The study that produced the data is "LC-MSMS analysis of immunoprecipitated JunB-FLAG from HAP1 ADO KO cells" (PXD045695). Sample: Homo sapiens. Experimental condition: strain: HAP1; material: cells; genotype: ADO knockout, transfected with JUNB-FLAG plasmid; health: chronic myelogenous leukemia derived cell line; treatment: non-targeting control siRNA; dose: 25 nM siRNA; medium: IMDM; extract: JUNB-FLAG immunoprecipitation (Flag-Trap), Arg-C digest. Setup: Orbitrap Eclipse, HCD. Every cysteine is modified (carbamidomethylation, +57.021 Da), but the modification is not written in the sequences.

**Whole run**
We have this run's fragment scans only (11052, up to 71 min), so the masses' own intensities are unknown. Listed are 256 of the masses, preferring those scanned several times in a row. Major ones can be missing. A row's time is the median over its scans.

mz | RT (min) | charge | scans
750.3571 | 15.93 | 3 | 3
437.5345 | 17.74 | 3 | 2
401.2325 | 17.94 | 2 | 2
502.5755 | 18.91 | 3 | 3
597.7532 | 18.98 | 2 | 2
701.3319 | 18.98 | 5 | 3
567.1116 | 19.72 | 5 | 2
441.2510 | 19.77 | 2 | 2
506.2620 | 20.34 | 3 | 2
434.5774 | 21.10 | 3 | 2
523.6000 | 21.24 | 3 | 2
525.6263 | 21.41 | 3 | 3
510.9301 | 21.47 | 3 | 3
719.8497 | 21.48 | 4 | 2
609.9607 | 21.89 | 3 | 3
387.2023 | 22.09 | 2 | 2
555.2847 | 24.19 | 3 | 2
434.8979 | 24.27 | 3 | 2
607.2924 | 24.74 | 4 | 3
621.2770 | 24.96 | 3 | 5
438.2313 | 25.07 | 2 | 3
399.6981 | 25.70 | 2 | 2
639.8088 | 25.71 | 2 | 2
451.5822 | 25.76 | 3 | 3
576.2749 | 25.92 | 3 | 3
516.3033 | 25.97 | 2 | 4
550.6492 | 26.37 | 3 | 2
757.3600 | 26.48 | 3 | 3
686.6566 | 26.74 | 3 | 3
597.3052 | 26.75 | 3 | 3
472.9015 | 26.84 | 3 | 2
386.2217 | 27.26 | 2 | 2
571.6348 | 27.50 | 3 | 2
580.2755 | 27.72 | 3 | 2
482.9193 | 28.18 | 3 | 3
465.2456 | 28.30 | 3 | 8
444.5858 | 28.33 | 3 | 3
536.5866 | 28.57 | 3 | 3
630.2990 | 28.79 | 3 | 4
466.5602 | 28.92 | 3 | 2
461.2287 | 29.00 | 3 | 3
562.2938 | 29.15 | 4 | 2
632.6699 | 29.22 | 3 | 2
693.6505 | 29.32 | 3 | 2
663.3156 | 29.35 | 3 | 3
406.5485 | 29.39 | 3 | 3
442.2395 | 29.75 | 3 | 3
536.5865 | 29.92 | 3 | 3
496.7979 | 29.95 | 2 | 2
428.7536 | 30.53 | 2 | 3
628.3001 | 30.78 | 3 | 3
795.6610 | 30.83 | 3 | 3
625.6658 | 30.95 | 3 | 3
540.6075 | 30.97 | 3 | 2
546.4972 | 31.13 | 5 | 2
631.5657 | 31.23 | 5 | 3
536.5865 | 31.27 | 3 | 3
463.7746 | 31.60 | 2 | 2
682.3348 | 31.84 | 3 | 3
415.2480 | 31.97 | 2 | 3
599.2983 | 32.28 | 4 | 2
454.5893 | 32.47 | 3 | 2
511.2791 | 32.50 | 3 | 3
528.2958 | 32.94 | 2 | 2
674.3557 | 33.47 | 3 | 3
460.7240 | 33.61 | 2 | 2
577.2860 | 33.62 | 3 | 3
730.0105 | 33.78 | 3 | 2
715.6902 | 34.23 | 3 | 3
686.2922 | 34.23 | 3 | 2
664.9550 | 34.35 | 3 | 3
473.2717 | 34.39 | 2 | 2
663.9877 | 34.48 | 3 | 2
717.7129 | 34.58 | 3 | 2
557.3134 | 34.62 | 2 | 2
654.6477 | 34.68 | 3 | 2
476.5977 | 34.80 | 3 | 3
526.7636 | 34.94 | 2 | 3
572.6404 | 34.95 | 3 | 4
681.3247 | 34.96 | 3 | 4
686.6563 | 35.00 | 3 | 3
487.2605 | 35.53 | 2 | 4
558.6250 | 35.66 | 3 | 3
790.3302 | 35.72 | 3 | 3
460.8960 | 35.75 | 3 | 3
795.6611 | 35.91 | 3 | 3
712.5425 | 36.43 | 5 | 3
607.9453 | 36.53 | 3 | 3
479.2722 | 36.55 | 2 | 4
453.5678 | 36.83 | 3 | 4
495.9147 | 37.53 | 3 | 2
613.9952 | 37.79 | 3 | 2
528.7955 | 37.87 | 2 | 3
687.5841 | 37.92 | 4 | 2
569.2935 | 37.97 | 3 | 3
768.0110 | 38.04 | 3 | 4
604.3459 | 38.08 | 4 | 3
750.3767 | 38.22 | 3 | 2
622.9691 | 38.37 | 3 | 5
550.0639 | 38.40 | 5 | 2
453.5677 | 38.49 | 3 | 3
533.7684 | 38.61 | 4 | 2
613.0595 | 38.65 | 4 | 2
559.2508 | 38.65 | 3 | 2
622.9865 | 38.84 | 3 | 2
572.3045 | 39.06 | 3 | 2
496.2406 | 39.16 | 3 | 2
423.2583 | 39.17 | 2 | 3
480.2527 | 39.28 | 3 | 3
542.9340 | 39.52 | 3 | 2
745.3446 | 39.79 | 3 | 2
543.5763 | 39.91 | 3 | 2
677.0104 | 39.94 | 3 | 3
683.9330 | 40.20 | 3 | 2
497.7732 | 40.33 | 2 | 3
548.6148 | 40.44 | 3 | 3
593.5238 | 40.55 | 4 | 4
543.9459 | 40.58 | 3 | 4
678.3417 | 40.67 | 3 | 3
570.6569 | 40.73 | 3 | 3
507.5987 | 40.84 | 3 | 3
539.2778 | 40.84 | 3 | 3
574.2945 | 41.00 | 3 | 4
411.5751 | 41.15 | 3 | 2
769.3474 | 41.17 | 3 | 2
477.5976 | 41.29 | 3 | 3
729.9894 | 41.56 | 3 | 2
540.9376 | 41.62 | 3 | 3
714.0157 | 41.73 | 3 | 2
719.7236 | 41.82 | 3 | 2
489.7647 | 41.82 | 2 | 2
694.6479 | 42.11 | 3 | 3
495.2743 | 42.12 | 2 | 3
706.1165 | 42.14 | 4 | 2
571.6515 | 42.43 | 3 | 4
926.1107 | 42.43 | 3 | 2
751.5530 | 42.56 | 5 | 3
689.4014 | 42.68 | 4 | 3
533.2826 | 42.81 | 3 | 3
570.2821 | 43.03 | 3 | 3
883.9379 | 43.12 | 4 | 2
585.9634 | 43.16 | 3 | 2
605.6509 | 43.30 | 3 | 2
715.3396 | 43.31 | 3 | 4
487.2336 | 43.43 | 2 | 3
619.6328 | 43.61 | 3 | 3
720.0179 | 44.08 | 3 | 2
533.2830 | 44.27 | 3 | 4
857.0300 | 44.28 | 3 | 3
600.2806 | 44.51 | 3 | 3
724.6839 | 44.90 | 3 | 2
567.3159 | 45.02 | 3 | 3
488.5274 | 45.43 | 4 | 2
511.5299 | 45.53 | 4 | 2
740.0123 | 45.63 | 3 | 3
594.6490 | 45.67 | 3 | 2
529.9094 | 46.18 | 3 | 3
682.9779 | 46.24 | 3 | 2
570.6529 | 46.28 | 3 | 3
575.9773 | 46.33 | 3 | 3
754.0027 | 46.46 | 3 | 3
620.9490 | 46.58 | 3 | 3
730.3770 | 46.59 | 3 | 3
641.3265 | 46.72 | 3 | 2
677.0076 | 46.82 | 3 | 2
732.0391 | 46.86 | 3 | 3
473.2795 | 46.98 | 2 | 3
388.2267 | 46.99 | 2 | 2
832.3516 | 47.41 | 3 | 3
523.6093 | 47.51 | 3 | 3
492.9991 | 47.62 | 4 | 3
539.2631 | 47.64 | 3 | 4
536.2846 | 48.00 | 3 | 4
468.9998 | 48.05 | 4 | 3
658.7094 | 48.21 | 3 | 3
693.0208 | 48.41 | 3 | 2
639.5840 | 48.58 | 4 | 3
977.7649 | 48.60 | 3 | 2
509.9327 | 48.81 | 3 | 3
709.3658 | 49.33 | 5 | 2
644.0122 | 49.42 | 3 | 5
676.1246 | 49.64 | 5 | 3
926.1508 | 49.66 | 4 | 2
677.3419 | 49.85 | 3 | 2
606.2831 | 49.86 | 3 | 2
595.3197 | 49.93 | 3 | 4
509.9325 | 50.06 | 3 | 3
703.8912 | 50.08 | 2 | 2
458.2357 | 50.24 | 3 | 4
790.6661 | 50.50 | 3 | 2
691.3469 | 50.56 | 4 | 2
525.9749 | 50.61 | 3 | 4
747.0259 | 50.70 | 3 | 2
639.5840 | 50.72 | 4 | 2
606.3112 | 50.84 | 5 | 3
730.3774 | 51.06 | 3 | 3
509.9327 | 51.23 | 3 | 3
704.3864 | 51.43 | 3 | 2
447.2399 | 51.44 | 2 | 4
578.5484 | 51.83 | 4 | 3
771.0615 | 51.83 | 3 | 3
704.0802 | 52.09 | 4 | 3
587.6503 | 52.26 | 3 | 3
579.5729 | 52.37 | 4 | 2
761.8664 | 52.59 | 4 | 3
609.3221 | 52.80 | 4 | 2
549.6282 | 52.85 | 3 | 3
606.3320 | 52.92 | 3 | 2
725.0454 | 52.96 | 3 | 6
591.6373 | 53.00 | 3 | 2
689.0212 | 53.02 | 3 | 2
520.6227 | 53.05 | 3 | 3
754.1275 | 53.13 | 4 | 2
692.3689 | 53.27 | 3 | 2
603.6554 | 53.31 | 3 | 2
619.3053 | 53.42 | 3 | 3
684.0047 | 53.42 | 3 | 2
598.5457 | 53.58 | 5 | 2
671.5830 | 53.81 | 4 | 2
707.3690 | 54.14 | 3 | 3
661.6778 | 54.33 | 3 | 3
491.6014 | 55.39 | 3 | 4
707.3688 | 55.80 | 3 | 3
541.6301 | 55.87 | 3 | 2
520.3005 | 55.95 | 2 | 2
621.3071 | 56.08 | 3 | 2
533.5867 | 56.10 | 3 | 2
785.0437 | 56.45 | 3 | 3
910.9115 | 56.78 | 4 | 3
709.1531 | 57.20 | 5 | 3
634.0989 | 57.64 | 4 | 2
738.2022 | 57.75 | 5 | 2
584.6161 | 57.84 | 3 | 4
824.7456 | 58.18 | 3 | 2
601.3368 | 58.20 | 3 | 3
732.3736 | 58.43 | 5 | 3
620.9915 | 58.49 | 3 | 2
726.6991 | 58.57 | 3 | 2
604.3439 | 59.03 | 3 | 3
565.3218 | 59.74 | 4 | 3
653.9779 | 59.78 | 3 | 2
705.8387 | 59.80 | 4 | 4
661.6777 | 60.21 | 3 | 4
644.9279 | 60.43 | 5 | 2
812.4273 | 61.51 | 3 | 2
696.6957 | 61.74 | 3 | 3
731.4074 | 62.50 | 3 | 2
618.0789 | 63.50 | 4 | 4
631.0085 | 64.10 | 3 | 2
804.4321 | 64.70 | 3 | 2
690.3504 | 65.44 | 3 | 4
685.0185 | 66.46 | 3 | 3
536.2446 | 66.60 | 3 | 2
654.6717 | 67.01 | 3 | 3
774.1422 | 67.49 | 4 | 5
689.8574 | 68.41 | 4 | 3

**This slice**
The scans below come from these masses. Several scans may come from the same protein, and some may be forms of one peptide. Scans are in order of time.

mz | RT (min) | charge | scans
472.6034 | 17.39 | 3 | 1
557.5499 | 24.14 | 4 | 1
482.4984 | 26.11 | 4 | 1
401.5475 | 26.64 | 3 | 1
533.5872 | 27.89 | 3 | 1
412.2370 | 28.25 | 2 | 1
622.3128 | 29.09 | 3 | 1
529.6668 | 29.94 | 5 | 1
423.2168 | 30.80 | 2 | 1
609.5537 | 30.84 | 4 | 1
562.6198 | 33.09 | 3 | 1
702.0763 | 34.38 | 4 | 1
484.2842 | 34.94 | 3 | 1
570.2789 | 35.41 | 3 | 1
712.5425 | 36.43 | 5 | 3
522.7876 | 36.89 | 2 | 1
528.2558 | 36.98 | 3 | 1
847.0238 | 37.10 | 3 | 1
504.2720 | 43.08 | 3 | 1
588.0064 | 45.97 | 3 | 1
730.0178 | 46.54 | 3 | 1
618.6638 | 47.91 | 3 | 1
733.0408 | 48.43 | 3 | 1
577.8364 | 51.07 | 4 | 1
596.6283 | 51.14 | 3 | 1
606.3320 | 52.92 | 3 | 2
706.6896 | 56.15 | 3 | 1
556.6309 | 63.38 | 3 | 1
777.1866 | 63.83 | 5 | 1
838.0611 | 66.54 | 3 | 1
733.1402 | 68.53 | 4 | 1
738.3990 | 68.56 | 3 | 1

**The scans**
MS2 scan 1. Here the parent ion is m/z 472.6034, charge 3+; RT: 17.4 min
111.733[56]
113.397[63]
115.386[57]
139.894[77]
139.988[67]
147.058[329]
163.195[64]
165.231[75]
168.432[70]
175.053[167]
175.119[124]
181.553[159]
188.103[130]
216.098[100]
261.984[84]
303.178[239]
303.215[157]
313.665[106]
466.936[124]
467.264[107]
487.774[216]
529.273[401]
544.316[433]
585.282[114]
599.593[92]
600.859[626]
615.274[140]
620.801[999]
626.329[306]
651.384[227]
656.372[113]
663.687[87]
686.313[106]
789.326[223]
Top candidate: NTLLKEREEKR
Confidence: very high
Source protein: Cysteine--tRNA ligase, cytoplasmic (CARS1, P49589)
Annotation:
* 175.119 = y1
* 188.103 = a2
* 216.098 = b2
* 303.215 = y2
* 487.774 = y7^2+
* 544.316 = y8^2+
* 600.859 = y9^2+
* 651.384 = y10^2+

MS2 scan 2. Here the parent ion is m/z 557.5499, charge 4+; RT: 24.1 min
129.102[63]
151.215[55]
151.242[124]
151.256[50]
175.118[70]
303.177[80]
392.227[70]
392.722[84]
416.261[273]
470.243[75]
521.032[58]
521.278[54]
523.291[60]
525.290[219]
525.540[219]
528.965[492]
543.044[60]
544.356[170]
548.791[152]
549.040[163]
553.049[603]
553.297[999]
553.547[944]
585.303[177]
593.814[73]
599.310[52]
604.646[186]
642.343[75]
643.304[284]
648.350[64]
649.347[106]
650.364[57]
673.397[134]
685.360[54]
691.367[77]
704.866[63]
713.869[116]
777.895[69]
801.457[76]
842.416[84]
Top candidate: KRMSPKPELTEEQKQEIR
Confidence: high
Source protein: Centrin-2 (CETN2, P41208)
Annotation:
* 175.118 = y1
* 392.227 = y6-H2O^2+
* 392.722 = y6-NH3^2+
* 553.049 = parent-H2O^4+
* 553.297 = parent-NH3^4+
* 553.547 = parent-NH3^4+ 13C
* 604.646 = y15^3+
* 649.347 = b11^2+
* 673.397 = y5
* 704.866 = b12-H2O^2+
* 713.869 = b12^2+
* 777.895 = b13^2+
* 801.457 = y6

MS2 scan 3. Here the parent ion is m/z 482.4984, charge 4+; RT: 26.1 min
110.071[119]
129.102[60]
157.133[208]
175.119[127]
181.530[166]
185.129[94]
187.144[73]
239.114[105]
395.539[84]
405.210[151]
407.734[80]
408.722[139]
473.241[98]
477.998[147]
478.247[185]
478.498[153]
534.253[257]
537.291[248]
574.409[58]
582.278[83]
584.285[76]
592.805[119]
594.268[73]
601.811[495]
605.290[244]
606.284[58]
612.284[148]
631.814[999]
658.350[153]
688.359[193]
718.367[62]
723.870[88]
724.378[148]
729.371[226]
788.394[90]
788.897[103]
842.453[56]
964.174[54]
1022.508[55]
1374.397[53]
Top candidate: HTIEMIEKEQREVER
Confidence: very high
Source protein: PHD finger protein 3 (PHF3, Q92576)
Annotation:
* 110.071 = imm H
* 175.119 = y1
* 239.114 = b2
* 408.722 = y6^2+
* 473.241 = y7^2+
* 477.998 = parent-H2O^4+
* 478.247 = parent-NH3^4+
* 478.498 = parent-NH3^4+ 13C
* 537.291 = y8^2+
* 584.285 = a5
* 592.805 = y9-H2O^2+
* 594.268 = b5-H2O
* 601.811 = y9^2+
* 612.284 = b5
* 658.350 = y10^2+
* 723.870 = y11^2+
* 724.378 = y11^2+ 13C
* 788.394 = y12^2+
* 788.897 = y12^2+ 13C
Probable second peptide in the scan: ALVRECLAETER (3+), giving b2 185.129, y3 405.210, y4 534.253, y5 605.290, b6 729.371, b7 842.453

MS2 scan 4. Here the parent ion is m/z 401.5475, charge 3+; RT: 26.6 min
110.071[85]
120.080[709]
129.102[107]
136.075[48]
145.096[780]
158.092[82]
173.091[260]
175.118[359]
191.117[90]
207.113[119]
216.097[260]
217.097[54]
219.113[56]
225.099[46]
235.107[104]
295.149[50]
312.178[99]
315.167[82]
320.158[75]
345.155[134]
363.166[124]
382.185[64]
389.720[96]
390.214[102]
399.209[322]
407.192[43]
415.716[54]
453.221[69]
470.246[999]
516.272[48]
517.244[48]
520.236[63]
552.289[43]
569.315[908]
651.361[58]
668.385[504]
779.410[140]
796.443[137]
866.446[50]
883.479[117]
Top candidate: TAFSQVVASHR
Confidence: very high
Source protein: Melanoma-associated antigen D4 (MAGED4, Q96JG8)
Annotation:
* 110.071 = imm H
* 120.080 = imm F
* 145.096 = a2
* 158.092 = y1-NH3
* 173.091 = b2
* 175.118 = y1
* 191.117 = int(AF-CO)
* 207.113 = int(FS-CO)
* 216.097 = int(SQ)
* 217.097 = int(FS-H2O)
* 219.113 = int(AF)
* 225.099 = int(SH)
* 235.107 = int(FS)
* 295.149 = y2-NH3
* 312.178 = y2
* 315.167 = int(SQV)
* 320.158 = b3
* 345.155 = int(FSQ-H2O)
* 363.166 = int(FSQ)
* 382.185 = y3-NH3
* 389.720 = y7-H2O^2+
* 390.214 = y7-NH3^2+
* 399.209 = y3
* 407.192 = b4
* 453.221 = y4-NH3
* 470.246 = y4
* 517.244 = b5-H2O
* 552.289 = y5-NH3
* 569.315 = y5
* 651.361 = y6-NH3
* 668.385 = y6
* 779.410 = y7-NH3
* 796.443 = y7
* 866.446 = y8-NH3
* 883.479 = y8

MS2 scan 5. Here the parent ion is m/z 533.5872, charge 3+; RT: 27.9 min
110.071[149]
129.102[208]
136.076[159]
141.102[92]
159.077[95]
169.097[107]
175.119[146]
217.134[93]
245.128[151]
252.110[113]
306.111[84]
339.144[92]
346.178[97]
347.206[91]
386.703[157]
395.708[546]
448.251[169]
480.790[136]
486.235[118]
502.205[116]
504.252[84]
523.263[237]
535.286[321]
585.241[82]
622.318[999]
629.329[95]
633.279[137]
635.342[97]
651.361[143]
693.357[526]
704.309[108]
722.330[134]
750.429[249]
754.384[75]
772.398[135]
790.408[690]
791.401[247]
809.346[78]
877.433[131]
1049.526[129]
Top candidate: SAM[Oxidation]PFTASPASSTTAR
Confidence: very high
Source protein: PDZ and LIM domain protein 1 (PDLIM1, O00151)
Annotation:
* 141.102 = int(PA-CO)
* 159.077 = b2
* 169.097 = int(PA)
* 175.119 = y1
* 217.134 = int(PF-CO)
* 245.128 = int(PF)
* 306.111 = b3
* 346.178 = int(PFT)
* 347.206 = y3
* 386.703 = y8-H2O^2+
* 395.708 = y8^2+
* 448.251 = y4
* 486.235 = b5-CH4SO
* 535.286 = y5
* 622.318 = y6
* 633.279 = b6-H2O
* 693.357 = y7
* 704.309 = b7-H2O
* 722.330 = b7
* 772.398 = y8-H2O
* 790.408 = y8
* 809.346 = b8
* 877.433 = y9
* 1049.526 = y11

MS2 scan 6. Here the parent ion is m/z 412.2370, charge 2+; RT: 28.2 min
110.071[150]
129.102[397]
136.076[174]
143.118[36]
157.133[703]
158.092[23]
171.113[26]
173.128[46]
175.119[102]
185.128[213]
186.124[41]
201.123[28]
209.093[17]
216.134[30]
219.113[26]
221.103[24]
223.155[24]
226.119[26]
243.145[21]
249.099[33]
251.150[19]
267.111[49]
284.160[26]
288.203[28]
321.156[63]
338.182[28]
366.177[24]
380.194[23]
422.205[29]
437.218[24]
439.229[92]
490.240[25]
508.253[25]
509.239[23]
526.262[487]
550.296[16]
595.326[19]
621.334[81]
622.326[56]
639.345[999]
Top candidate: AILSTYR
Confidence: very high
Source protein: Lysyl oxidase homolog 2 (LOXL2, Q9Y4K0)
Annotation:
* 136.076 = imm Y
* 157.133 = a2
* 158.092 = y1-NH3
* 173.128 = int(LS-CO)
* 175.119 = y1
* 185.128 = b2
* 201.123 = int(LS)
* 321.156 = y2-NH3
* 338.182 = y2
* 422.205 = y3-NH3
* 439.229 = y3
* 508.253 = y4-H2O
* 509.239 = y4-NH3
* 526.262 = y4
* 621.334 = y5-H2O
* 639.345 = y5

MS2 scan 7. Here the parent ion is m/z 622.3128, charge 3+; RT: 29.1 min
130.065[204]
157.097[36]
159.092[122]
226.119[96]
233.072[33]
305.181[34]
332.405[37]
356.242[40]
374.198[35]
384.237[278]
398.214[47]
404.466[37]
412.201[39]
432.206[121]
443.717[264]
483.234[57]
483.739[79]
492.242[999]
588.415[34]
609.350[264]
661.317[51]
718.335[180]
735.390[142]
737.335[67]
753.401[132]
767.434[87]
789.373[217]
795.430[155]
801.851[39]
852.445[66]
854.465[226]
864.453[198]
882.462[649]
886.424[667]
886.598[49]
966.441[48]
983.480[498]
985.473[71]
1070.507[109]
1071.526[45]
Top candidate: RVQPQWSPPAGTQPCR
Confidence: very high
Source protein: Cysteine--tRNA ligase, cytoplasmic (CARS1, P49589)
Annotation:
* 159.092 = imm W
* 226.119 = int(QP)
* 305.181 = b5^2+
* 356.242 = a3
* 384.237 = b3
* 412.201 = int(PQW)
* 432.206 = y3
* 443.717 = y8^2+
* 483.234 = y9-H2O^2+
* 492.242 = y9^2+
* 609.350 = b5
* 661.317 = y5
* 718.335 = y6
* 767.434 = a6
* 789.373 = y7
* 795.430 = b6
* 854.465 = a7
* 864.453 = b7-H2O
* 882.462 = b7
* 886.424 = y8
* 983.480 = y9
* 1070.507 = y10

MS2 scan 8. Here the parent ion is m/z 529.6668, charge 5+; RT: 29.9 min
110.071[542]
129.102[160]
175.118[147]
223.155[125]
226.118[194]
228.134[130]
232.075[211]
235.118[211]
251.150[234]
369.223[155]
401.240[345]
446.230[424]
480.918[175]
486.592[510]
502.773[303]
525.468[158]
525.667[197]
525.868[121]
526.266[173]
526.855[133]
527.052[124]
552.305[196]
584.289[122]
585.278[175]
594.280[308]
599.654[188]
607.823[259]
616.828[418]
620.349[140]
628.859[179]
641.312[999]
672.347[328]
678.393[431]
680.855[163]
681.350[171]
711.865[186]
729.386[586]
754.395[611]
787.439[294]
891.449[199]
Top candidate: HPYKM[Oxidation]NLASEPQEVLHIGSAHNR
Confidence: very high
Source protein: PDZ and LIM domain protein 1 (PDLIM1, O00151)
Annotation:
* 110.071 = imm H
* 175.118 = y1
* 223.155 = int(LH-CO)
* 226.118 = int(PQ)
* 228.134 = int(NL)
* 235.118 = b2
* 251.150 = int(LH)
* 446.230 = y8^2+
* 486.592 = y13^3+
* 502.773 = y9^2+
* 526.266 = parent-NH3^5+
* 552.305 = y10^2+
* 584.289 = y5
* 585.278 = b10-H2O^2+
* 594.280 = b10^2+
* 607.823 = y11-H2O^2+
* 616.828 = y11^2+
* 641.312 = y6
* 672.347 = y12-NH3^2+
* 680.855 = y12^2+
* 681.350 = y12^2+ 13C
* 729.386 = y13^2+
* 754.395 = y7
* 891.449 = y8

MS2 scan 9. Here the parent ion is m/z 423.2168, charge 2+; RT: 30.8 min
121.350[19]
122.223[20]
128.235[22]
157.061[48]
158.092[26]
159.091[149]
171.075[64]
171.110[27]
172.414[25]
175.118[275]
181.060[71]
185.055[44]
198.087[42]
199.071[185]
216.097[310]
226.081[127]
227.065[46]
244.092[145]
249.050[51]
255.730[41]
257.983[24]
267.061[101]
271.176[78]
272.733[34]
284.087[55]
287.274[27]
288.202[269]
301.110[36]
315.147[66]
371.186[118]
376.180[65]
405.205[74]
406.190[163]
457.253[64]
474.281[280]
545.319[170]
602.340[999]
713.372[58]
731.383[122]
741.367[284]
Top candidate: NEGAWLR
Confidence: very high
Source protein: DNA excision repair protein ERCC-6-like (ERCC6L, Q2NKX8)
Annotation:
* 158.092 = y1-NH3
* 159.091 = imm W
* 175.118 = y1
* 216.097 = a2
* 226.081 = b2-H2O
* 227.065 = b2-NH3
* 244.092 = b2
* 271.176 = y2-NH3
* 284.087 = b3-NH3
* 288.202 = y2
* 301.110 = b3
* 315.147 = int(GAW)
* 457.253 = y3-NH3
* 474.281 = y3
* 545.319 = y4
* 602.340 = y5
* 713.372 = y6-H2O
* 731.383 = y6

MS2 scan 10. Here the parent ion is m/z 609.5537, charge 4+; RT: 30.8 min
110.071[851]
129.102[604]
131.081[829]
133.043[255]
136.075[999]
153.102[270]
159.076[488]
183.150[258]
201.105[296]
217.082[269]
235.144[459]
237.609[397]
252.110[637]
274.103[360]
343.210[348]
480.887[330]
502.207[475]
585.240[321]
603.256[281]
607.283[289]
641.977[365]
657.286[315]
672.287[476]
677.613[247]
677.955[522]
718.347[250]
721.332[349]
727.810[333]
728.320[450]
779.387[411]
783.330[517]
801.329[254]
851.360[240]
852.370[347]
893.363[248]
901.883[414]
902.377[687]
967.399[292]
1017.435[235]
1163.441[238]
Top candidate: VYTLKKFDPMGQQTCSAHPAR
Confidence: low
Source protein: H/ACA ribonucleoprotein complex subunit 3 (NOP10, Q9NPE3), if the peptide is right
Annotation:
* 110.071 = imm H
* 133.043 = imm C(cam)
* 136.075 = imm Y
* 235.144 = a2
* 343.210 = y3
* 480.887 = y13^3+
* 672.287 = y12^2+
* 779.387 = y20^3+

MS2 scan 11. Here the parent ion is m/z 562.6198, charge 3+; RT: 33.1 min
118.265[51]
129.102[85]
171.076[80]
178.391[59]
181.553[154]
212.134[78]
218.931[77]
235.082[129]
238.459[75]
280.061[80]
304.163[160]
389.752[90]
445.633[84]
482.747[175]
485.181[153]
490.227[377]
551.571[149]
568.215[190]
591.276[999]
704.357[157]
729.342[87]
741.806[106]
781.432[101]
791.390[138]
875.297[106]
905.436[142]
Top candidate: NPNKLDVNSLTGEER
Confidence: high
Source protein: Chromodomain-helicase-DNA-binding protein 9 (CHD9, Q3L8U1)
Annotation:
* 304.163 = y2
* 482.747 = b9-H2O^2+
* 490.227 = y4
* 591.276 = y5
* 704.357 = y6
* 791.390 = y7
* 905.436 = y8

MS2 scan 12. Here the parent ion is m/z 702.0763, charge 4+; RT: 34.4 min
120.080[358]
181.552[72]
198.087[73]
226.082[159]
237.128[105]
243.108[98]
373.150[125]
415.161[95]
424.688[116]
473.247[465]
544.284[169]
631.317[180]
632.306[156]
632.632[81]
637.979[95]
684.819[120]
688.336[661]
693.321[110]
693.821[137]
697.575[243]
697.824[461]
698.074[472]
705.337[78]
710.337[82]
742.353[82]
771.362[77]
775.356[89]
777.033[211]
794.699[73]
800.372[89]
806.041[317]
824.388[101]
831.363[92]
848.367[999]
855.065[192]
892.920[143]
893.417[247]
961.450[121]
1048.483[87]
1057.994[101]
Top candidate: QNFSSQSLEHVEKENSLCGSAPNSR
Confidence: very high
Source protein: DNA excision repair protein ERCC-6-like (ERCC6L, Q2NKX8)
Annotation:
* 120.080 = imm F
* 226.082 = b2-NH3
* 237.128 = y4^2+
* 243.108 = b2
* 373.150 = b3-NH3
* 424.688 = y8^2+
* 473.247 = y4
* 544.284 = y5
* 631.317 = y6
* 684.819 = b12-H2O^2+
* 688.336 = y7
* 693.821 = b12^2+
* 697.575 = parent-H2O^4+
* 697.824 = parent-NH3^4+
* 698.074 = parent-NH3^4+ 13C
* 705.337 = y19^3+
* 710.337 = y13^2+
* 777.033 = y21^3+
* 806.041 = y22^3+
* 824.388 = y15^2+
* 848.367 = y8
* 855.065 = y23^3+
* 892.920 = y16^2+
* 893.417 = y16^2+ 13C
* 961.450 = y9
* 1048.483 = y10

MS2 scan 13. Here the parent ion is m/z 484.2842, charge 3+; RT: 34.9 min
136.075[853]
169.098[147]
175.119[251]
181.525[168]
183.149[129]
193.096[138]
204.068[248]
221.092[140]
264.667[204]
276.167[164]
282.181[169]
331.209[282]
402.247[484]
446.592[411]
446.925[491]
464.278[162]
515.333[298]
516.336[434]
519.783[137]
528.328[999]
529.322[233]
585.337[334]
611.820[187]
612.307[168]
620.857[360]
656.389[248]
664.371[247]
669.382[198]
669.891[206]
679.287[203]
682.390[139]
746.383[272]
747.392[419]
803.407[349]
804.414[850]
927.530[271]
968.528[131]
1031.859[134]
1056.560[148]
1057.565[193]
Top candidate: LPALEGTLQPQKR
Confidence: very high
Source protein: [F-actin]-monooxygenase MICAL3 (MICAL3, Q7RTP6)
Annotation:
* 175.119 = y1
* 183.149 = a2
* 264.667 = y4^2+
* 282.181 = b3
* 446.592 = y12^3+
* 446.925 = y12^3+ 13C
* 464.278 = y8^2+
* 519.783 = y9-H2O^2+
* 528.328 = y4
* 585.337 = y10^2+
* 620.857 = y11^2+
* 656.389 = y5
* 664.371 = b7-H2O
* 669.382 = y12^2+
* 682.390 = b7
* 927.530 = y8
* 1056.560 = y9
* 1057.565 = y9 13C

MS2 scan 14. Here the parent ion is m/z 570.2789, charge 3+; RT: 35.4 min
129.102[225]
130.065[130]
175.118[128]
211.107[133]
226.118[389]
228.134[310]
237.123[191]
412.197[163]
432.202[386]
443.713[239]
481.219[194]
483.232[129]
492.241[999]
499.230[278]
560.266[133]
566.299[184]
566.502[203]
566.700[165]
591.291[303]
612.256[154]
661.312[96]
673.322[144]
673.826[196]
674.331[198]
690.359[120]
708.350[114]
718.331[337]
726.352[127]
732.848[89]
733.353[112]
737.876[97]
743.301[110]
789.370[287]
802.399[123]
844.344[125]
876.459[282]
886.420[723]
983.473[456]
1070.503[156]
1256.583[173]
Relative to scan 7, this peptide measures about 156.10 Da lighter. Recurring here: scan 7's y5, y6, y7, y8, y8^2+, y9, y9^2+ and y10. Shifted by that mass: that scan's b3 to 228.134 (b2 here), b7 to 726.352 (b6 here).
Top candidate: VQPQWSPPAGTQPCR
Confidence: very high
Source protein: Cysteine--tRNA ligase, cytoplasmic (CARS1, P49589)
Annotation:
* 175.118 = y1
* 211.107 = b2-NH3
* 226.118 = int(QP)
* 228.134 = b2
* 412.197 = int(PQW)
* 432.202 = y3
* 443.713 = y8^2+
* 483.232 = y9-H2O^2+
* 492.241 = y9^2+
* 499.230 = int(PQWS)
* 560.266 = y4
* 661.312 = y5
* 708.350 = b6-H2O
* 718.331 = y6
* 726.352 = b6
* 789.370 = y7
* 886.420 = y8
* 983.473 = y9
* 1070.503 = y10
* 1256.583 = y11

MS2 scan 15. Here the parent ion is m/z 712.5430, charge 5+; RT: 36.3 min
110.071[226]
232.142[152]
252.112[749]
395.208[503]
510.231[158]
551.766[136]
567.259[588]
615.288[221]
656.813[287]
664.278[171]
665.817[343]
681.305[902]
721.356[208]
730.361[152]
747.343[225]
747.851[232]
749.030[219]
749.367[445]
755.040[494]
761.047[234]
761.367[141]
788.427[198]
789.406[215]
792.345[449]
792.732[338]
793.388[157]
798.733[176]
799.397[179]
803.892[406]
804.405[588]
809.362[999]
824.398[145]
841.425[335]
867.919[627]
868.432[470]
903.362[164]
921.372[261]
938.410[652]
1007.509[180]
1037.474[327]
Top candidate: HNPTVTGHQEQTYLQKETSTLQVEQNGDYGR
Confidence: very high
Source protein: La-related protein 4 (LARP4, Q71RC2)
Annotation:
* 110.071 = imm H
* 232.142 = y2
* 252.112 = b2
* 395.208 = y3
* 510.231 = y4
* 567.259 = y5
* 615.288 = b11^2+
* 656.813 = b12-H2O^2+
* 664.278 = y6-NH3
* 665.817 = b12^2+
* 681.305 = y6
* 747.343 = b13^2+
* 747.851 = b13^2+ 13C
* 761.047 = b20^3+
* 792.345 = y7-NH3
* 798.733 = b21^3+
* 803.892 = b14^2+
* 809.362 = y7
* 841.425 = b22^3+
* 867.919 = b15^2+
* 921.372 = y8-NH3
* 938.410 = y8
* 1037.474 = y9

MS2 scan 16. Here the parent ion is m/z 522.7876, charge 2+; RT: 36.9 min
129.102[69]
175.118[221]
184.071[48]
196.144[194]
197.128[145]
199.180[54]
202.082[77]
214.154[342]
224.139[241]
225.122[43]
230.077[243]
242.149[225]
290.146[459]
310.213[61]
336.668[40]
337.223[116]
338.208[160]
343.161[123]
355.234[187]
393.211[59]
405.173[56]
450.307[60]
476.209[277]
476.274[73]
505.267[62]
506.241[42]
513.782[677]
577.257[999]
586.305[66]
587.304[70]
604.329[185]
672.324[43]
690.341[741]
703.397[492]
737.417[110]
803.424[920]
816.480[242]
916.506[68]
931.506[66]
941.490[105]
Top candidate: QLLLTADDR
Confidence: very high
Source protein: Fructose-bisphosphate aldolase A (ALDOA, P04075)
Annotation:
* 175.118 = y1
* 214.154 = a2
* 224.139 = b2-H2O
* 225.122 = b2-NH3
* 242.149 = b2
* 290.146 = y2
* 336.668 = y6-H2O^2+
* 337.223 = b3-H2O
* 338.208 = b3-NH3
* 355.234 = b3
* 393.211 = y7-H2O^2+
* 405.173 = y3
* 450.307 = b4-H2O
* 476.209 = y4
* 513.782 = parent-H2O^2+
* 577.257 = y5
* 672.324 = y6-H2O
* 690.341 = y6
* 737.417 = b7-H2O
* 803.424 = y7
* 916.506 = y8

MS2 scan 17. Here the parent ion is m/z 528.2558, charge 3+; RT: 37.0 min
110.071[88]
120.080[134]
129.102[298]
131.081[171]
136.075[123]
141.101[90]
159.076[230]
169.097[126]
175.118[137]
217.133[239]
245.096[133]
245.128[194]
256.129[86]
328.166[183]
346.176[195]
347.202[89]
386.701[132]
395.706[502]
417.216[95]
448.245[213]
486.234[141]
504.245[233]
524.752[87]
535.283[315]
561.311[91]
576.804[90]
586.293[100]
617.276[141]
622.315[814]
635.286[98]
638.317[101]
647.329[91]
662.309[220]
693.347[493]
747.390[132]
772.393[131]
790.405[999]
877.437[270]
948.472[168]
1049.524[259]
Relative to scan 5, this peptide measures about 15.99 Da lighter. Shared peaks include that scan's y4, y5, y6, y7, y8, y8^2+, y9 and y11.
Top candidate: SAMPFTASPASSTTAR
Confidence: very high
Source protein: PDZ and LIM domain protein 1 (PDLIM1, O00151)
Annotation:
* 120.080 = imm F
* 131.081 = a2
* 141.101 = int(PA-CO)
* 159.076 = b2
* 169.097 = int(PA)
* 175.118 = y1
* 217.133 = int(PF-CO)
* 245.128 = int(PF)
* 256.129 = int(ASP)
* 328.166 = int(PFT-H2O)
* 346.176 = int(PFT)
* 347.202 = y3
* 386.701 = y8-H2O^2+
* 395.706 = y8^2+
* 417.216 = int(PFTA)
* 448.245 = y4
* 504.245 = int(PFTAS)
* 535.283 = y5
* 617.276 = b6-H2O
* 622.315 = y6
* 635.286 = b6
* 638.317 = y13-H2O^2+
* 647.329 = y13^2+
* 693.347 = y7
* 772.393 = y8-H2O
* 790.405 = y8
* 877.437 = y9
* 948.472 = y10
* 1049.524 = y11

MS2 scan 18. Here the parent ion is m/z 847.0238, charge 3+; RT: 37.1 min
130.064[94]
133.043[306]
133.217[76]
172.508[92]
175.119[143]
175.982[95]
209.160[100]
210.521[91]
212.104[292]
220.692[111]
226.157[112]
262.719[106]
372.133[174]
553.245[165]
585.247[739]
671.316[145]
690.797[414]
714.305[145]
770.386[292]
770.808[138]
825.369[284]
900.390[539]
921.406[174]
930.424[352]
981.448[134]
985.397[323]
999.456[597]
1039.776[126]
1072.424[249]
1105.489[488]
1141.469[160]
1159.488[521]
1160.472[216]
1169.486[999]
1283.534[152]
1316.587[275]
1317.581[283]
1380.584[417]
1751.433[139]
Top candidate: GGDPKSGDWVCPNPSCGNM[Oxidation]NFAR
Confidence: high
Source protein: TATA-binding protein-associated factor 2N (TAF15, Q92804)
Annotation:
* 133.043 = imm C(cam)
* 175.119 = y1
* 212.104 = int(PN)
* 226.157 = int(PK)
* 372.133 = int(CPN)
* 553.245 = y10-CH4SO^2+
* 585.247 = y10^2+
* 671.316 = int(PKSGDW)
* 690.797 = y12^2+
* 714.305 = b8
* 770.808 = y13^2+
* 825.369 = y7
* 900.390 = b9
* 921.406 = y8-CH4SO
* 981.448 = b10-H2O
* 985.397 = y8
* 999.456 = b10
* 1072.424 = y9
* 1105.489 = y10-CH4SO
* 1141.469 = b11-H2O
* 1159.488 = b11
* 1169.486 = y10
* 1283.534 = y11
* 1316.587 = y12-CH4SO
* 1317.581 = y12-CH4SO 13C
* 1380.584 = y12

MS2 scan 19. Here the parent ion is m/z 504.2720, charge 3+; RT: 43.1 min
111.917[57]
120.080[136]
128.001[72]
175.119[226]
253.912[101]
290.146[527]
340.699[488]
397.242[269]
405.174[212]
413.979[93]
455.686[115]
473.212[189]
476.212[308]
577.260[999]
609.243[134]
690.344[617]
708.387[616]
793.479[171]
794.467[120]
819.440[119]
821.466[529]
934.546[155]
Against scan 16, the neutral mass is about 466.23 Da heavier. The peaks in common include that scan's y1, y2, y3, y4, y5 and y6. Moved by the same mass: scan 16's b2 to 708.387 (b5 here), b3 to 821.466 (b6 here).
Top candidate: FYRQLLLTADDR
Confidence: very high
Source protein: Fructose-bisphosphate aldolase A (ALDOA, P04075)
Annotation:
* 120.080 = imm F
* 175.119 = y1
* 290.146 = y2
* 405.174 = y3
* 476.212 = y4
* 577.260 = y5
* 690.344 = y6
* 708.387 = b5
* 793.479 = a6
* 821.466 = b6
* 934.546 = b7

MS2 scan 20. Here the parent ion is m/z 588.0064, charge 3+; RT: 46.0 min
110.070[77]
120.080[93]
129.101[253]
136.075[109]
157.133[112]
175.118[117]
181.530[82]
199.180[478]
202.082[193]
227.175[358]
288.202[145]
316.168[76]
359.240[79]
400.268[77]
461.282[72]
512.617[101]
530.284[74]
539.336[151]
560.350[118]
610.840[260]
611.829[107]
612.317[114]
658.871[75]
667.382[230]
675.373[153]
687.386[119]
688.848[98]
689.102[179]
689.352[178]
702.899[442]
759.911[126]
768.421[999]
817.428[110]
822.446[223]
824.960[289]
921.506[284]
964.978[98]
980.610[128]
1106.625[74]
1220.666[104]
Top candidate: ILMAINGKVFDVTKGR
Confidence: very high
Source protein: Membrane-associated progesterone receptor component 1 (PGRMC1, O00264)
Annotation:
* 120.080 = imm F
* 175.118 = y1
* 199.180 = a2
* 227.175 = b2
* 316.168 = int(LMA)
* 461.282 = y4
* 512.617 = y14^3+
* 560.350 = y5
* 610.840 = y11^2+
* 658.871 = y12-NH3^2+
* 667.382 = y12^2+
* 675.373 = y6
* 702.899 = y13^2+
* 759.911 = y14-NH3^2+
* 768.421 = y14^2+
* 822.446 = y7
* 824.960 = y15^2+
* 921.506 = y8
* 1106.625 = y10
* 1220.666 = y11

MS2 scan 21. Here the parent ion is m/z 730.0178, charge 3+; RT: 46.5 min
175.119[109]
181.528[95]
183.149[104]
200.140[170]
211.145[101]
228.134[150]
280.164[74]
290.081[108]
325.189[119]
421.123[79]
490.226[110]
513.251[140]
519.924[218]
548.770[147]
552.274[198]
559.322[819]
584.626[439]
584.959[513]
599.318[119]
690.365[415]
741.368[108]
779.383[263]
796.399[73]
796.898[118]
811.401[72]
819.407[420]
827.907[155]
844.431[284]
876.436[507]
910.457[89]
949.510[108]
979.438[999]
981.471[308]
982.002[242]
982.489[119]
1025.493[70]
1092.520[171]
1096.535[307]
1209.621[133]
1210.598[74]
Top candidate: LNEKNPDVDAICEMPSLSR
Confidence: very high
Source protein: DNA excision repair protein ERCC-6-like (ERCC6L, Q2NKX8)
Annotation:
* 175.119 = y1
* 200.140 = a2
* 228.134 = b2
* 280.164 = y5^2+
* 290.081 = int(CE)
* 421.123 = int(CEM)
* 490.226 = y8^2+
* 513.251 = b9^2+
* 548.770 = b10^2+
* 559.322 = y5
* 599.318 = b5
* 690.365 = y6
* 811.401 = b7
* 819.407 = y7
* 910.457 = b8
* 979.438 = y8
* 1025.493 = b9
* 1092.520 = y9
* 1096.535 = b10
* 1209.621 = b11

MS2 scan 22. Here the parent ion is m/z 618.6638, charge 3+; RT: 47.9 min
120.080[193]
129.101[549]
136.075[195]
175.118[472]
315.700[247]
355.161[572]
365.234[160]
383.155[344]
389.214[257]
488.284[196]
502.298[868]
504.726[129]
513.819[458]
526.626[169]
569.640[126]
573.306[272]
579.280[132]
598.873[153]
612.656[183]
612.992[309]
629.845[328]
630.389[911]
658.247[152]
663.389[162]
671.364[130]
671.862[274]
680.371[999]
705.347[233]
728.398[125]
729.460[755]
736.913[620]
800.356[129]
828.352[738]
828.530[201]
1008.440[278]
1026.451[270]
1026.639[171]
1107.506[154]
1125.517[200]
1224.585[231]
Top candidate: FEDHEGLPTVVKLVDR
Confidence: very high
Source protein: Cysteine--tRNA ligase, cytoplasmic (CARS1, P49589)
Annotation:
* 120.080 = imm F
* 175.118 = y1
* 315.700 = y5^2+
* 365.234 = y6^2+
* 389.214 = y3
* 488.284 = y13^3+
* 502.298 = y4
* 504.726 = b9-H2O^2+
* 513.819 = y9^2+
* 526.626 = y14^3+
* 569.640 = y15^3+
* 598.873 = y11^2+
* 612.656 = parent-H2O^3+
* 612.992 = parent-NH3^3+
* 630.389 = y5
* 658.247 = b5
* 663.389 = y12^2+
* 729.460 = y6
* 800.356 = a7
* 828.352 = b7
* 828.530 = y7
* 1008.440 = b9-H2O
* 1026.451 = b9
* 1107.506 = b10-H2O
* 1125.517 = b10
* 1224.585 = b11

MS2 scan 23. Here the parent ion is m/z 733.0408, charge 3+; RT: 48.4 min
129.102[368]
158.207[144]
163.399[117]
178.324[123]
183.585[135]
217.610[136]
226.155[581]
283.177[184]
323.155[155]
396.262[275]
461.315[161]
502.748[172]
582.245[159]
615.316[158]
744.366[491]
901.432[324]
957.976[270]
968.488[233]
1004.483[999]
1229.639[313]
Top candidate: PGKLFDYFPKPYPNSEAAR
Confidence: high
Source protein: Cytochrome c1, heme protein, mitochondrial (CYC1, P08574)
Annotation:
* 226.155 = int(PK)
* 283.177 = b3
* 396.262 = b4
* 502.748 = y9^2+
* 615.316 = y11^2+
* 744.366 = y7
* 901.432 = y15^2+
* 957.976 = y16^2+
* 968.488 = b8
* 1004.483 = y9
* 1229.639 = y11

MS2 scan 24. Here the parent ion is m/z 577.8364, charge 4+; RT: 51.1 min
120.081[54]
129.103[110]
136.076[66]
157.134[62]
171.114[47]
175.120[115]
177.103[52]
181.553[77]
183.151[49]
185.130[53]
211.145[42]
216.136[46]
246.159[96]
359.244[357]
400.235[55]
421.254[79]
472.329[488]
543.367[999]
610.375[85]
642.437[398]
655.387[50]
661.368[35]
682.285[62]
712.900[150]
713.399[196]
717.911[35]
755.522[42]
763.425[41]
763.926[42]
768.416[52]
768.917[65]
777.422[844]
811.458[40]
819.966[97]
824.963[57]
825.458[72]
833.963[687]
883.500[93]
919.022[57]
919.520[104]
Top candidate: SKKGKLPIVNEDDELVAIIAR
Confidence: very high
Source protein: Inosine-5'-monophosphate dehydrogenase 2 (IMPDH2, P12268)
Annotation:
* 157.134 = int(AI-CO)
* 171.114 = int(VA)
* 175.120 = y1
* 183.151 = int(LP-CO)
* 185.130 = int(AI)
* 211.145 = int(LP)
* 216.136 = b2
* 246.159 = y2
* 359.244 = y3
* 472.329 = y4
* 543.367 = y5
* 642.437 = b6
* 655.387 = b12^2+
* 712.900 = b13^2+
* 713.399 = b13^2+ 13C
* 755.522 = y7
* 768.416 = b14-H2O^2+
* 768.917 = b14-H2O^2+ 13C
* 777.422 = b14^2+
* 824.963 = b15-H2O^2+
* 825.458 = b15-H2O^2+ 13C
* 833.963 = b15^2+
* 883.500 = b16^2+
* 919.022 = b17^2+
* 919.520 = b17^2+ 13C

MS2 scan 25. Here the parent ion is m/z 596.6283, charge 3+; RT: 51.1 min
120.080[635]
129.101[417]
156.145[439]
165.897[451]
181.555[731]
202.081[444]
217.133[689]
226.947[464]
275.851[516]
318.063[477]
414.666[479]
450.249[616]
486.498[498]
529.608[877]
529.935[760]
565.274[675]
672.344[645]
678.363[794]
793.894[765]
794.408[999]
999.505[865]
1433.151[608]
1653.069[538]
Top candidate: SNPFSQKSSFLDFQR
Confidence: high
Source protein: Lebercilin (LCA5, Q86VQ0)
Annotation:
* 120.080 = imm F
* 202.081 = b2
* 450.249 = y3
* 529.608 = y13^3+
* 565.274 = y4
* 678.363 = y5
* 793.894 = y13^2+
* 999.505 = y8

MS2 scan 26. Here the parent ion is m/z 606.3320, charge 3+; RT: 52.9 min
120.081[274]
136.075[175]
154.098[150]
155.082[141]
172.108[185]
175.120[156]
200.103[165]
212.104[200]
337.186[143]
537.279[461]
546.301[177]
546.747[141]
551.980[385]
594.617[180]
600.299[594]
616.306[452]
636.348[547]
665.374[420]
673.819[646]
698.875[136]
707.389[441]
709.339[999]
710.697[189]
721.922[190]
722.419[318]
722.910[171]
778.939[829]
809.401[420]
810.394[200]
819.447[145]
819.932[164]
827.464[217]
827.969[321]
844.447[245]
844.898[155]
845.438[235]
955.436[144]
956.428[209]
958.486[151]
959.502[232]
Top candidate: YPNINVNFLRPSQVR
Confidence: high
Source protein: [F-actin]-monooxygenase MICAL3 (MICAL3, Q7RTP6)
Annotation:
* 120.081 = imm F
* 136.075 = imm Y
* 175.120 = y1
* 551.980 = y14^3+
* 665.374 = y11^2+
* 721.922 = y12^2+
* 722.419 = y12^2+ 13C
* 778.939 = y13^2+
* 827.464 = y14^2+
* 827.969 = y14^2+ 13C
Probable second peptide in the scan: QASLADCLNHAVGFASR (3+), giving b2 200.103, y5 537.279, y6 636.348, y7 707.389, y8 844.447, y9 958.486

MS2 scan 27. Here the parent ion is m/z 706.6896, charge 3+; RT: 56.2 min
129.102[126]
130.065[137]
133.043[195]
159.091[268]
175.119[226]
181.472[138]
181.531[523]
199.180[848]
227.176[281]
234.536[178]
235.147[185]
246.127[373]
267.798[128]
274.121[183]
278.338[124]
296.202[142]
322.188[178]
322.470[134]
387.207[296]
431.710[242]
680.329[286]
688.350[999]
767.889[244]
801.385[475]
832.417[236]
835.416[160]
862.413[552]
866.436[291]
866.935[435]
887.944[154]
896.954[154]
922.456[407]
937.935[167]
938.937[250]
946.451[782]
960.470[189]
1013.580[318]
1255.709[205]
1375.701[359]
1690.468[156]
Top candidate: LLCLQDPNNKSNWNVFR
Confidence: high
Source protein: Lysine-specific demethylase 3A (KDM3A, Q9Y4C1)
Annotation:
* 133.043 = imm C(cam)
* 159.091 = imm W
* 175.119 = y1
* 199.180 = a2
* 227.176 = b2
* 246.127 = int(LC-CO)
* 274.121 = int(LC)
* 322.188 = y2
* 387.207 = b3
* 688.350 = y11^2+
* 801.385 = y13-NH3^2+
* 835.416 = y6
* 866.436 = y14^2+
* 866.935 = y14^2+ 13C
* 922.456 = y7
* 937.935 = y15-NH3^2+
* 946.451 = y15^2+
* 1375.701 = y11

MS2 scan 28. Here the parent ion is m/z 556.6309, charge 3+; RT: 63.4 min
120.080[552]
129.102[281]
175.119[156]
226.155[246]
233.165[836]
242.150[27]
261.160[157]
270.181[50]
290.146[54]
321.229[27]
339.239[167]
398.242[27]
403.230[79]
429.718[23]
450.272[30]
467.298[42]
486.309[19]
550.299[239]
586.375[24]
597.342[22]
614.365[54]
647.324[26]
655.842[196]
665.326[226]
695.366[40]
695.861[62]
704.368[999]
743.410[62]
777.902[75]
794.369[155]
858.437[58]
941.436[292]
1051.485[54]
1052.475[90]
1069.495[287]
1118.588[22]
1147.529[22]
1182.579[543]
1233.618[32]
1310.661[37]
Top candidate: LFPKLQFEDFIDR
Confidence: very high
Source protein: TIMELESS-interacting protein (TIPIN, Q9BVW5)
Annotation:
* 120.080 = imm F
* 175.119 = y1
* 226.155 = int(PK)
* 233.165 = a2
* 242.150 = int(LQ)
* 261.160 = b2
* 290.146 = y2
* 339.239 = int(PKL)
* 403.230 = y3
* 467.298 = int(PKLQ)
* 486.309 = b4
* 550.299 = y4
* 614.365 = int(PKLQF)
* 655.842 = y10^2+
* 665.326 = y5
* 695.366 = y11-H2O^2+
* 695.861 = y11-NH3^2+
* 704.368 = y11^2+
* 743.410 = int(PKLQFE)
* 777.902 = y12^2+
* 794.369 = y6
* 941.436 = y7
* 1051.485 = y8-H2O
* 1052.475 = y8-NH3
* 1069.495 = y8
* 1118.588 = b9
* 1182.579 = y9

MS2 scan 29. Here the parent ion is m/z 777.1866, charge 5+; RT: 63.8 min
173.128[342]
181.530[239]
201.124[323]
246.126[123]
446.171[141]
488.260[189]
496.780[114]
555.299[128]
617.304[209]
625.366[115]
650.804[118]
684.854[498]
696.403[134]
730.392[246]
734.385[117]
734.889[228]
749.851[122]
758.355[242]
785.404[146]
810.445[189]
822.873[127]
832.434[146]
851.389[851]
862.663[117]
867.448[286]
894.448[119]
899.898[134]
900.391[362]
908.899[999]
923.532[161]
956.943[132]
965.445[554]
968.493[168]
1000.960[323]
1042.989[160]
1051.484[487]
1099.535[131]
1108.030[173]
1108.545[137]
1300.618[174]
Top candidate: VTPGSKAALANLCIGDVITAIDGENTSNMTHLEAQNR
Confidence: high
Source protein: PDZ and LIM domain protein 1 (PDLIM1, O00151)
Annotation:
* 173.128 = a2
* 201.124 = b2
* 446.171 = int(CIGD)
* 488.260 = y4
* 496.780 = b11-H2O^2+
* 617.304 = y5
* 650.804 = y11^2+
* 730.392 = y6
* 749.851 = y13-NH3^2+
* 758.355 = y13^2+
* 822.873 = y14^2+
* 851.389 = y15^2+
* 867.448 = y7
* 899.898 = y16-H2O^2+
* 900.391 = y16-NH3^2+
* 908.899 = y16^2+
* 965.445 = y17^2+
* 968.493 = y8
* 1000.960 = y18^2+
* 1051.484 = y19^2+
* 1099.535 = y9
* 1108.030 = y20^2+
* 1300.618 = y11

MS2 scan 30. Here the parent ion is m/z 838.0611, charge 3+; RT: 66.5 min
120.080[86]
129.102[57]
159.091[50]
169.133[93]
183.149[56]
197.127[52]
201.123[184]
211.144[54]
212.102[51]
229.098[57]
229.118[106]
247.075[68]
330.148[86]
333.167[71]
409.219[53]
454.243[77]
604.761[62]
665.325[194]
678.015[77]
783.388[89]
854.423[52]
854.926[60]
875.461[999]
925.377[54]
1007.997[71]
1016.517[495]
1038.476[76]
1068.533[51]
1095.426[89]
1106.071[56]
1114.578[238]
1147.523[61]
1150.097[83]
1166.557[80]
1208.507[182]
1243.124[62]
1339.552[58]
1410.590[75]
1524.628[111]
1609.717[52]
Top candidate: DMMPSRFDDLMANIPLPEYTR
Confidence: high
Source protein: Lysine-specific demethylase 3A (KDM3A, Q9Y4C1)
Annotation:
* 120.080 = imm F
* 183.149 = int(IP-CO)
* 201.123 = int(DL-CO)
* 211.144 = int(IP)
* 229.118 = int(DL)
* 247.075 = b2
* 333.167 = y5^2+
* 604.761 = b10^2+
* 665.325 = y5
* 875.461 = y7
* 1095.426 = b9
* 1208.507 = b10
* 1339.552 = b11
* 1410.590 = b12
* 1524.628 = b13

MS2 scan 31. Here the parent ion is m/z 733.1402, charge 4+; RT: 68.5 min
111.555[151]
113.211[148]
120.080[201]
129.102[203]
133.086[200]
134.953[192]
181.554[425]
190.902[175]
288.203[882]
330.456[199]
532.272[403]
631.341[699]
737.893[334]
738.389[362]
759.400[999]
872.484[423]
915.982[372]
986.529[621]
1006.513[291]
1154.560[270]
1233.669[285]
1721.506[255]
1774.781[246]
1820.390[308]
Top candidate: IPGFKFDNSLINQIENLNIQVEDIR
Confidence: high
Source protein: Lysyl oxidase homolog 2 (LOXL2, Q9Y4K0)
Annotation:
* 120.080 = imm F
* 288.203 = y2
* 532.272 = y4
* 631.341 = y5
* 737.893 = b13^2+
* 738.389 = b13^2+ 13C
* 759.400 = y6
* 872.484 = y7
* 915.982 = b16^2+
* 986.529 = y8

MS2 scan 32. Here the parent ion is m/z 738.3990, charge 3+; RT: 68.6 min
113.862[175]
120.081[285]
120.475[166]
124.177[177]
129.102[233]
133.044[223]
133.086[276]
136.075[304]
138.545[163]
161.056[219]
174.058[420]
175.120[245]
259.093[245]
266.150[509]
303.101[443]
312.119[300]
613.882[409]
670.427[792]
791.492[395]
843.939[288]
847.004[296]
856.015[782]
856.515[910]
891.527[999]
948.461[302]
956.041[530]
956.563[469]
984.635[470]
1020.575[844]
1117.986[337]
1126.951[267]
Top candidate: [Acetyl]-MEEAEELLLEGKKALQLAR
Confidence: very high
Source protein: Zinc finger protein 408 (ZNF408, Q9H9D4)
Annotation:
* 174.058 = b1
* 175.120 = y1
* 259.093 = int(EE)
* 303.101 = b2
* 613.882 = y11^2+
* 670.427 = y12^2+
* 791.492 = y14^2+
* 847.004 = y15-H2O^2+
* 856.015 = y15^2+
* 856.515 = y15^2+ 13C
* 891.527 = y16^2+
* 956.041 = y17^2+
* 984.635 = y9
* 1020.575 = y18^2+

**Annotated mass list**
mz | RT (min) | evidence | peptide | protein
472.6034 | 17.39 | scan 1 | NTLLKEREEKR | CARS1
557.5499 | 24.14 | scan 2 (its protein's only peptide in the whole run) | KRMSPKPELTEEQKQEIR | CETN2 (rests on one peptide)
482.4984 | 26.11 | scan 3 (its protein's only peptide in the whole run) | HTIEMIEKEQREVER | PHF3 (rests on one peptide)
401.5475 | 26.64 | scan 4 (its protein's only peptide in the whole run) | TAFSQVVASHR | MAGED4 (rests on one peptide)
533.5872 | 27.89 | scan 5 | SAM[Oxidation]PFTASPASSTTAR | PDLIM1
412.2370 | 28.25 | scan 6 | AILSTYR | LOXL2
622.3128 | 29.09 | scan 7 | RVQPQWSPPAGTQPCR | CARS1
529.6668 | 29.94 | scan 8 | HPYKM[Oxidation]NLASEPQEVLHIGSAHNR | PDLIM1
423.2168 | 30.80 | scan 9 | NEGAWLR | ERCC6L
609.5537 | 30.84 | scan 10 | VYTLKKFDPMGQQTCSAHPAR (uncertain) | NOP10, if the peptide is right
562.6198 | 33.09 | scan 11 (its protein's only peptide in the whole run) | NPNKLDVNSLTGEER | CHD9 (rests on one peptide)
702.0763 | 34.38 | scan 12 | QNFSSQSLEHVEKENSLCGSAPNSR | ERCC6L
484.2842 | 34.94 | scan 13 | LPALEGTLQPQKR | MICAL3
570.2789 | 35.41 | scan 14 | VQPQWSPPAGTQPCR | CARS1
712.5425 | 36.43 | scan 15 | HNPTVTGHQEQTYLQKETSTLQVEQNGDYGR | LARP4
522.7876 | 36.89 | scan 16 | QLLLTADDR | ALDOA
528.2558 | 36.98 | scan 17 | SAMPFTASPASSTTAR | PDLIM1
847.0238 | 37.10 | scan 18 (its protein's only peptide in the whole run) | GGDPKSGDWVCPNPSCGNM[Oxidation]NFAR | TAF15 (rests on one peptide)
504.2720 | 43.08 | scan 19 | FYRQLLLTADDR | ALDOA
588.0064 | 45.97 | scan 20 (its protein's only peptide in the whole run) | ILMAINGKVFDVTKGR | PGRMC1 (rests on one peptide)
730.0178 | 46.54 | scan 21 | LNEKNPDVDAICEMPSLSR | ERCC6L
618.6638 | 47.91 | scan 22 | FEDHEGLPTVVKLVDR | CARS1
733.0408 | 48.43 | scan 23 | PGKLFDYFPKPYPNSEAAR | CYC1
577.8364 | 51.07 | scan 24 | SKKGKLPIVNEDDELVAIIAR | IMPDH2
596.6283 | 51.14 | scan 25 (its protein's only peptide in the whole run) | SNPFSQKSSFLDFQR | LCA5 (rests on one peptide)
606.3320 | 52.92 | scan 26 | YPNINVNFLRPSQVR | MICAL3
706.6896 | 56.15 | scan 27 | LLCLQDPNNKSNWNVFR | KDM3A
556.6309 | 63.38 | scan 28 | LFPKLQFEDFIDR | TIPIN
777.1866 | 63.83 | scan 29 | VTPGSKAALANLCIGDVITAIDGENTSNMTHLEAQNR | PDLIM1
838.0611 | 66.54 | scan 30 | DMMPSRFDDLMANIPLPEYTR | KDM3A
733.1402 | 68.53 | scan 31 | IPGFKFDNSLINQIENLNIQVEDIR | LOXL2
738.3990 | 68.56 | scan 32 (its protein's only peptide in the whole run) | [Acetyl]-MEEAEELLLEGKKALQLAR | ZNF408 (rests on one peptide)

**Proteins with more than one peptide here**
- Scans 1, 7, 14 and 22: 4 peptides of Cysteine--tRNA ligase, cytoplasmic (CARS1, P49589). These scans cover residues 13-28 and 629-655 of its 748 residues.
- Scans 5, 8, 17 and 29: 3 peptides of PDZ and LIM domain protein 1 (PDLIM1, O00151). These scans cover residues 33-69 and 100-138 of its 329 residues.
- Scans 6 and 31: 2 peptides of Lysyl oxidase homolog 2 (LOXL2, Q9Y4K0). These scans cover residues 163-187 and 190-196 of its 774 residues.
- Scans 9, 12 and 21: 3 peptides of DNA excision repair protein ERCC-6-like (ERCC6L, Q2NKX8). These scans cover residues 345-363, 726-732 and 965-989 of its 1250 residues.
- Scans 13 and 26: 2 peptides of [F-actin]-monooxygenase MICAL3 (MICAL3, Q7RTP6). These scans cover residues 471-485 and 1568-1580 of its 2002 residues.
- Scans 16 and 19: 2 peptides of Fructose-bisphosphate aldolase A (ALDOA, P04075). These scans cover residues 58-69 of its 364 residues.
- Scans 27 and 30: 2 peptides of Lysine-specific demethylase 3A (KDM3A, Q9Y4C1). These scans cover residues 951-967 and 1056-1076 of its 1321 residues.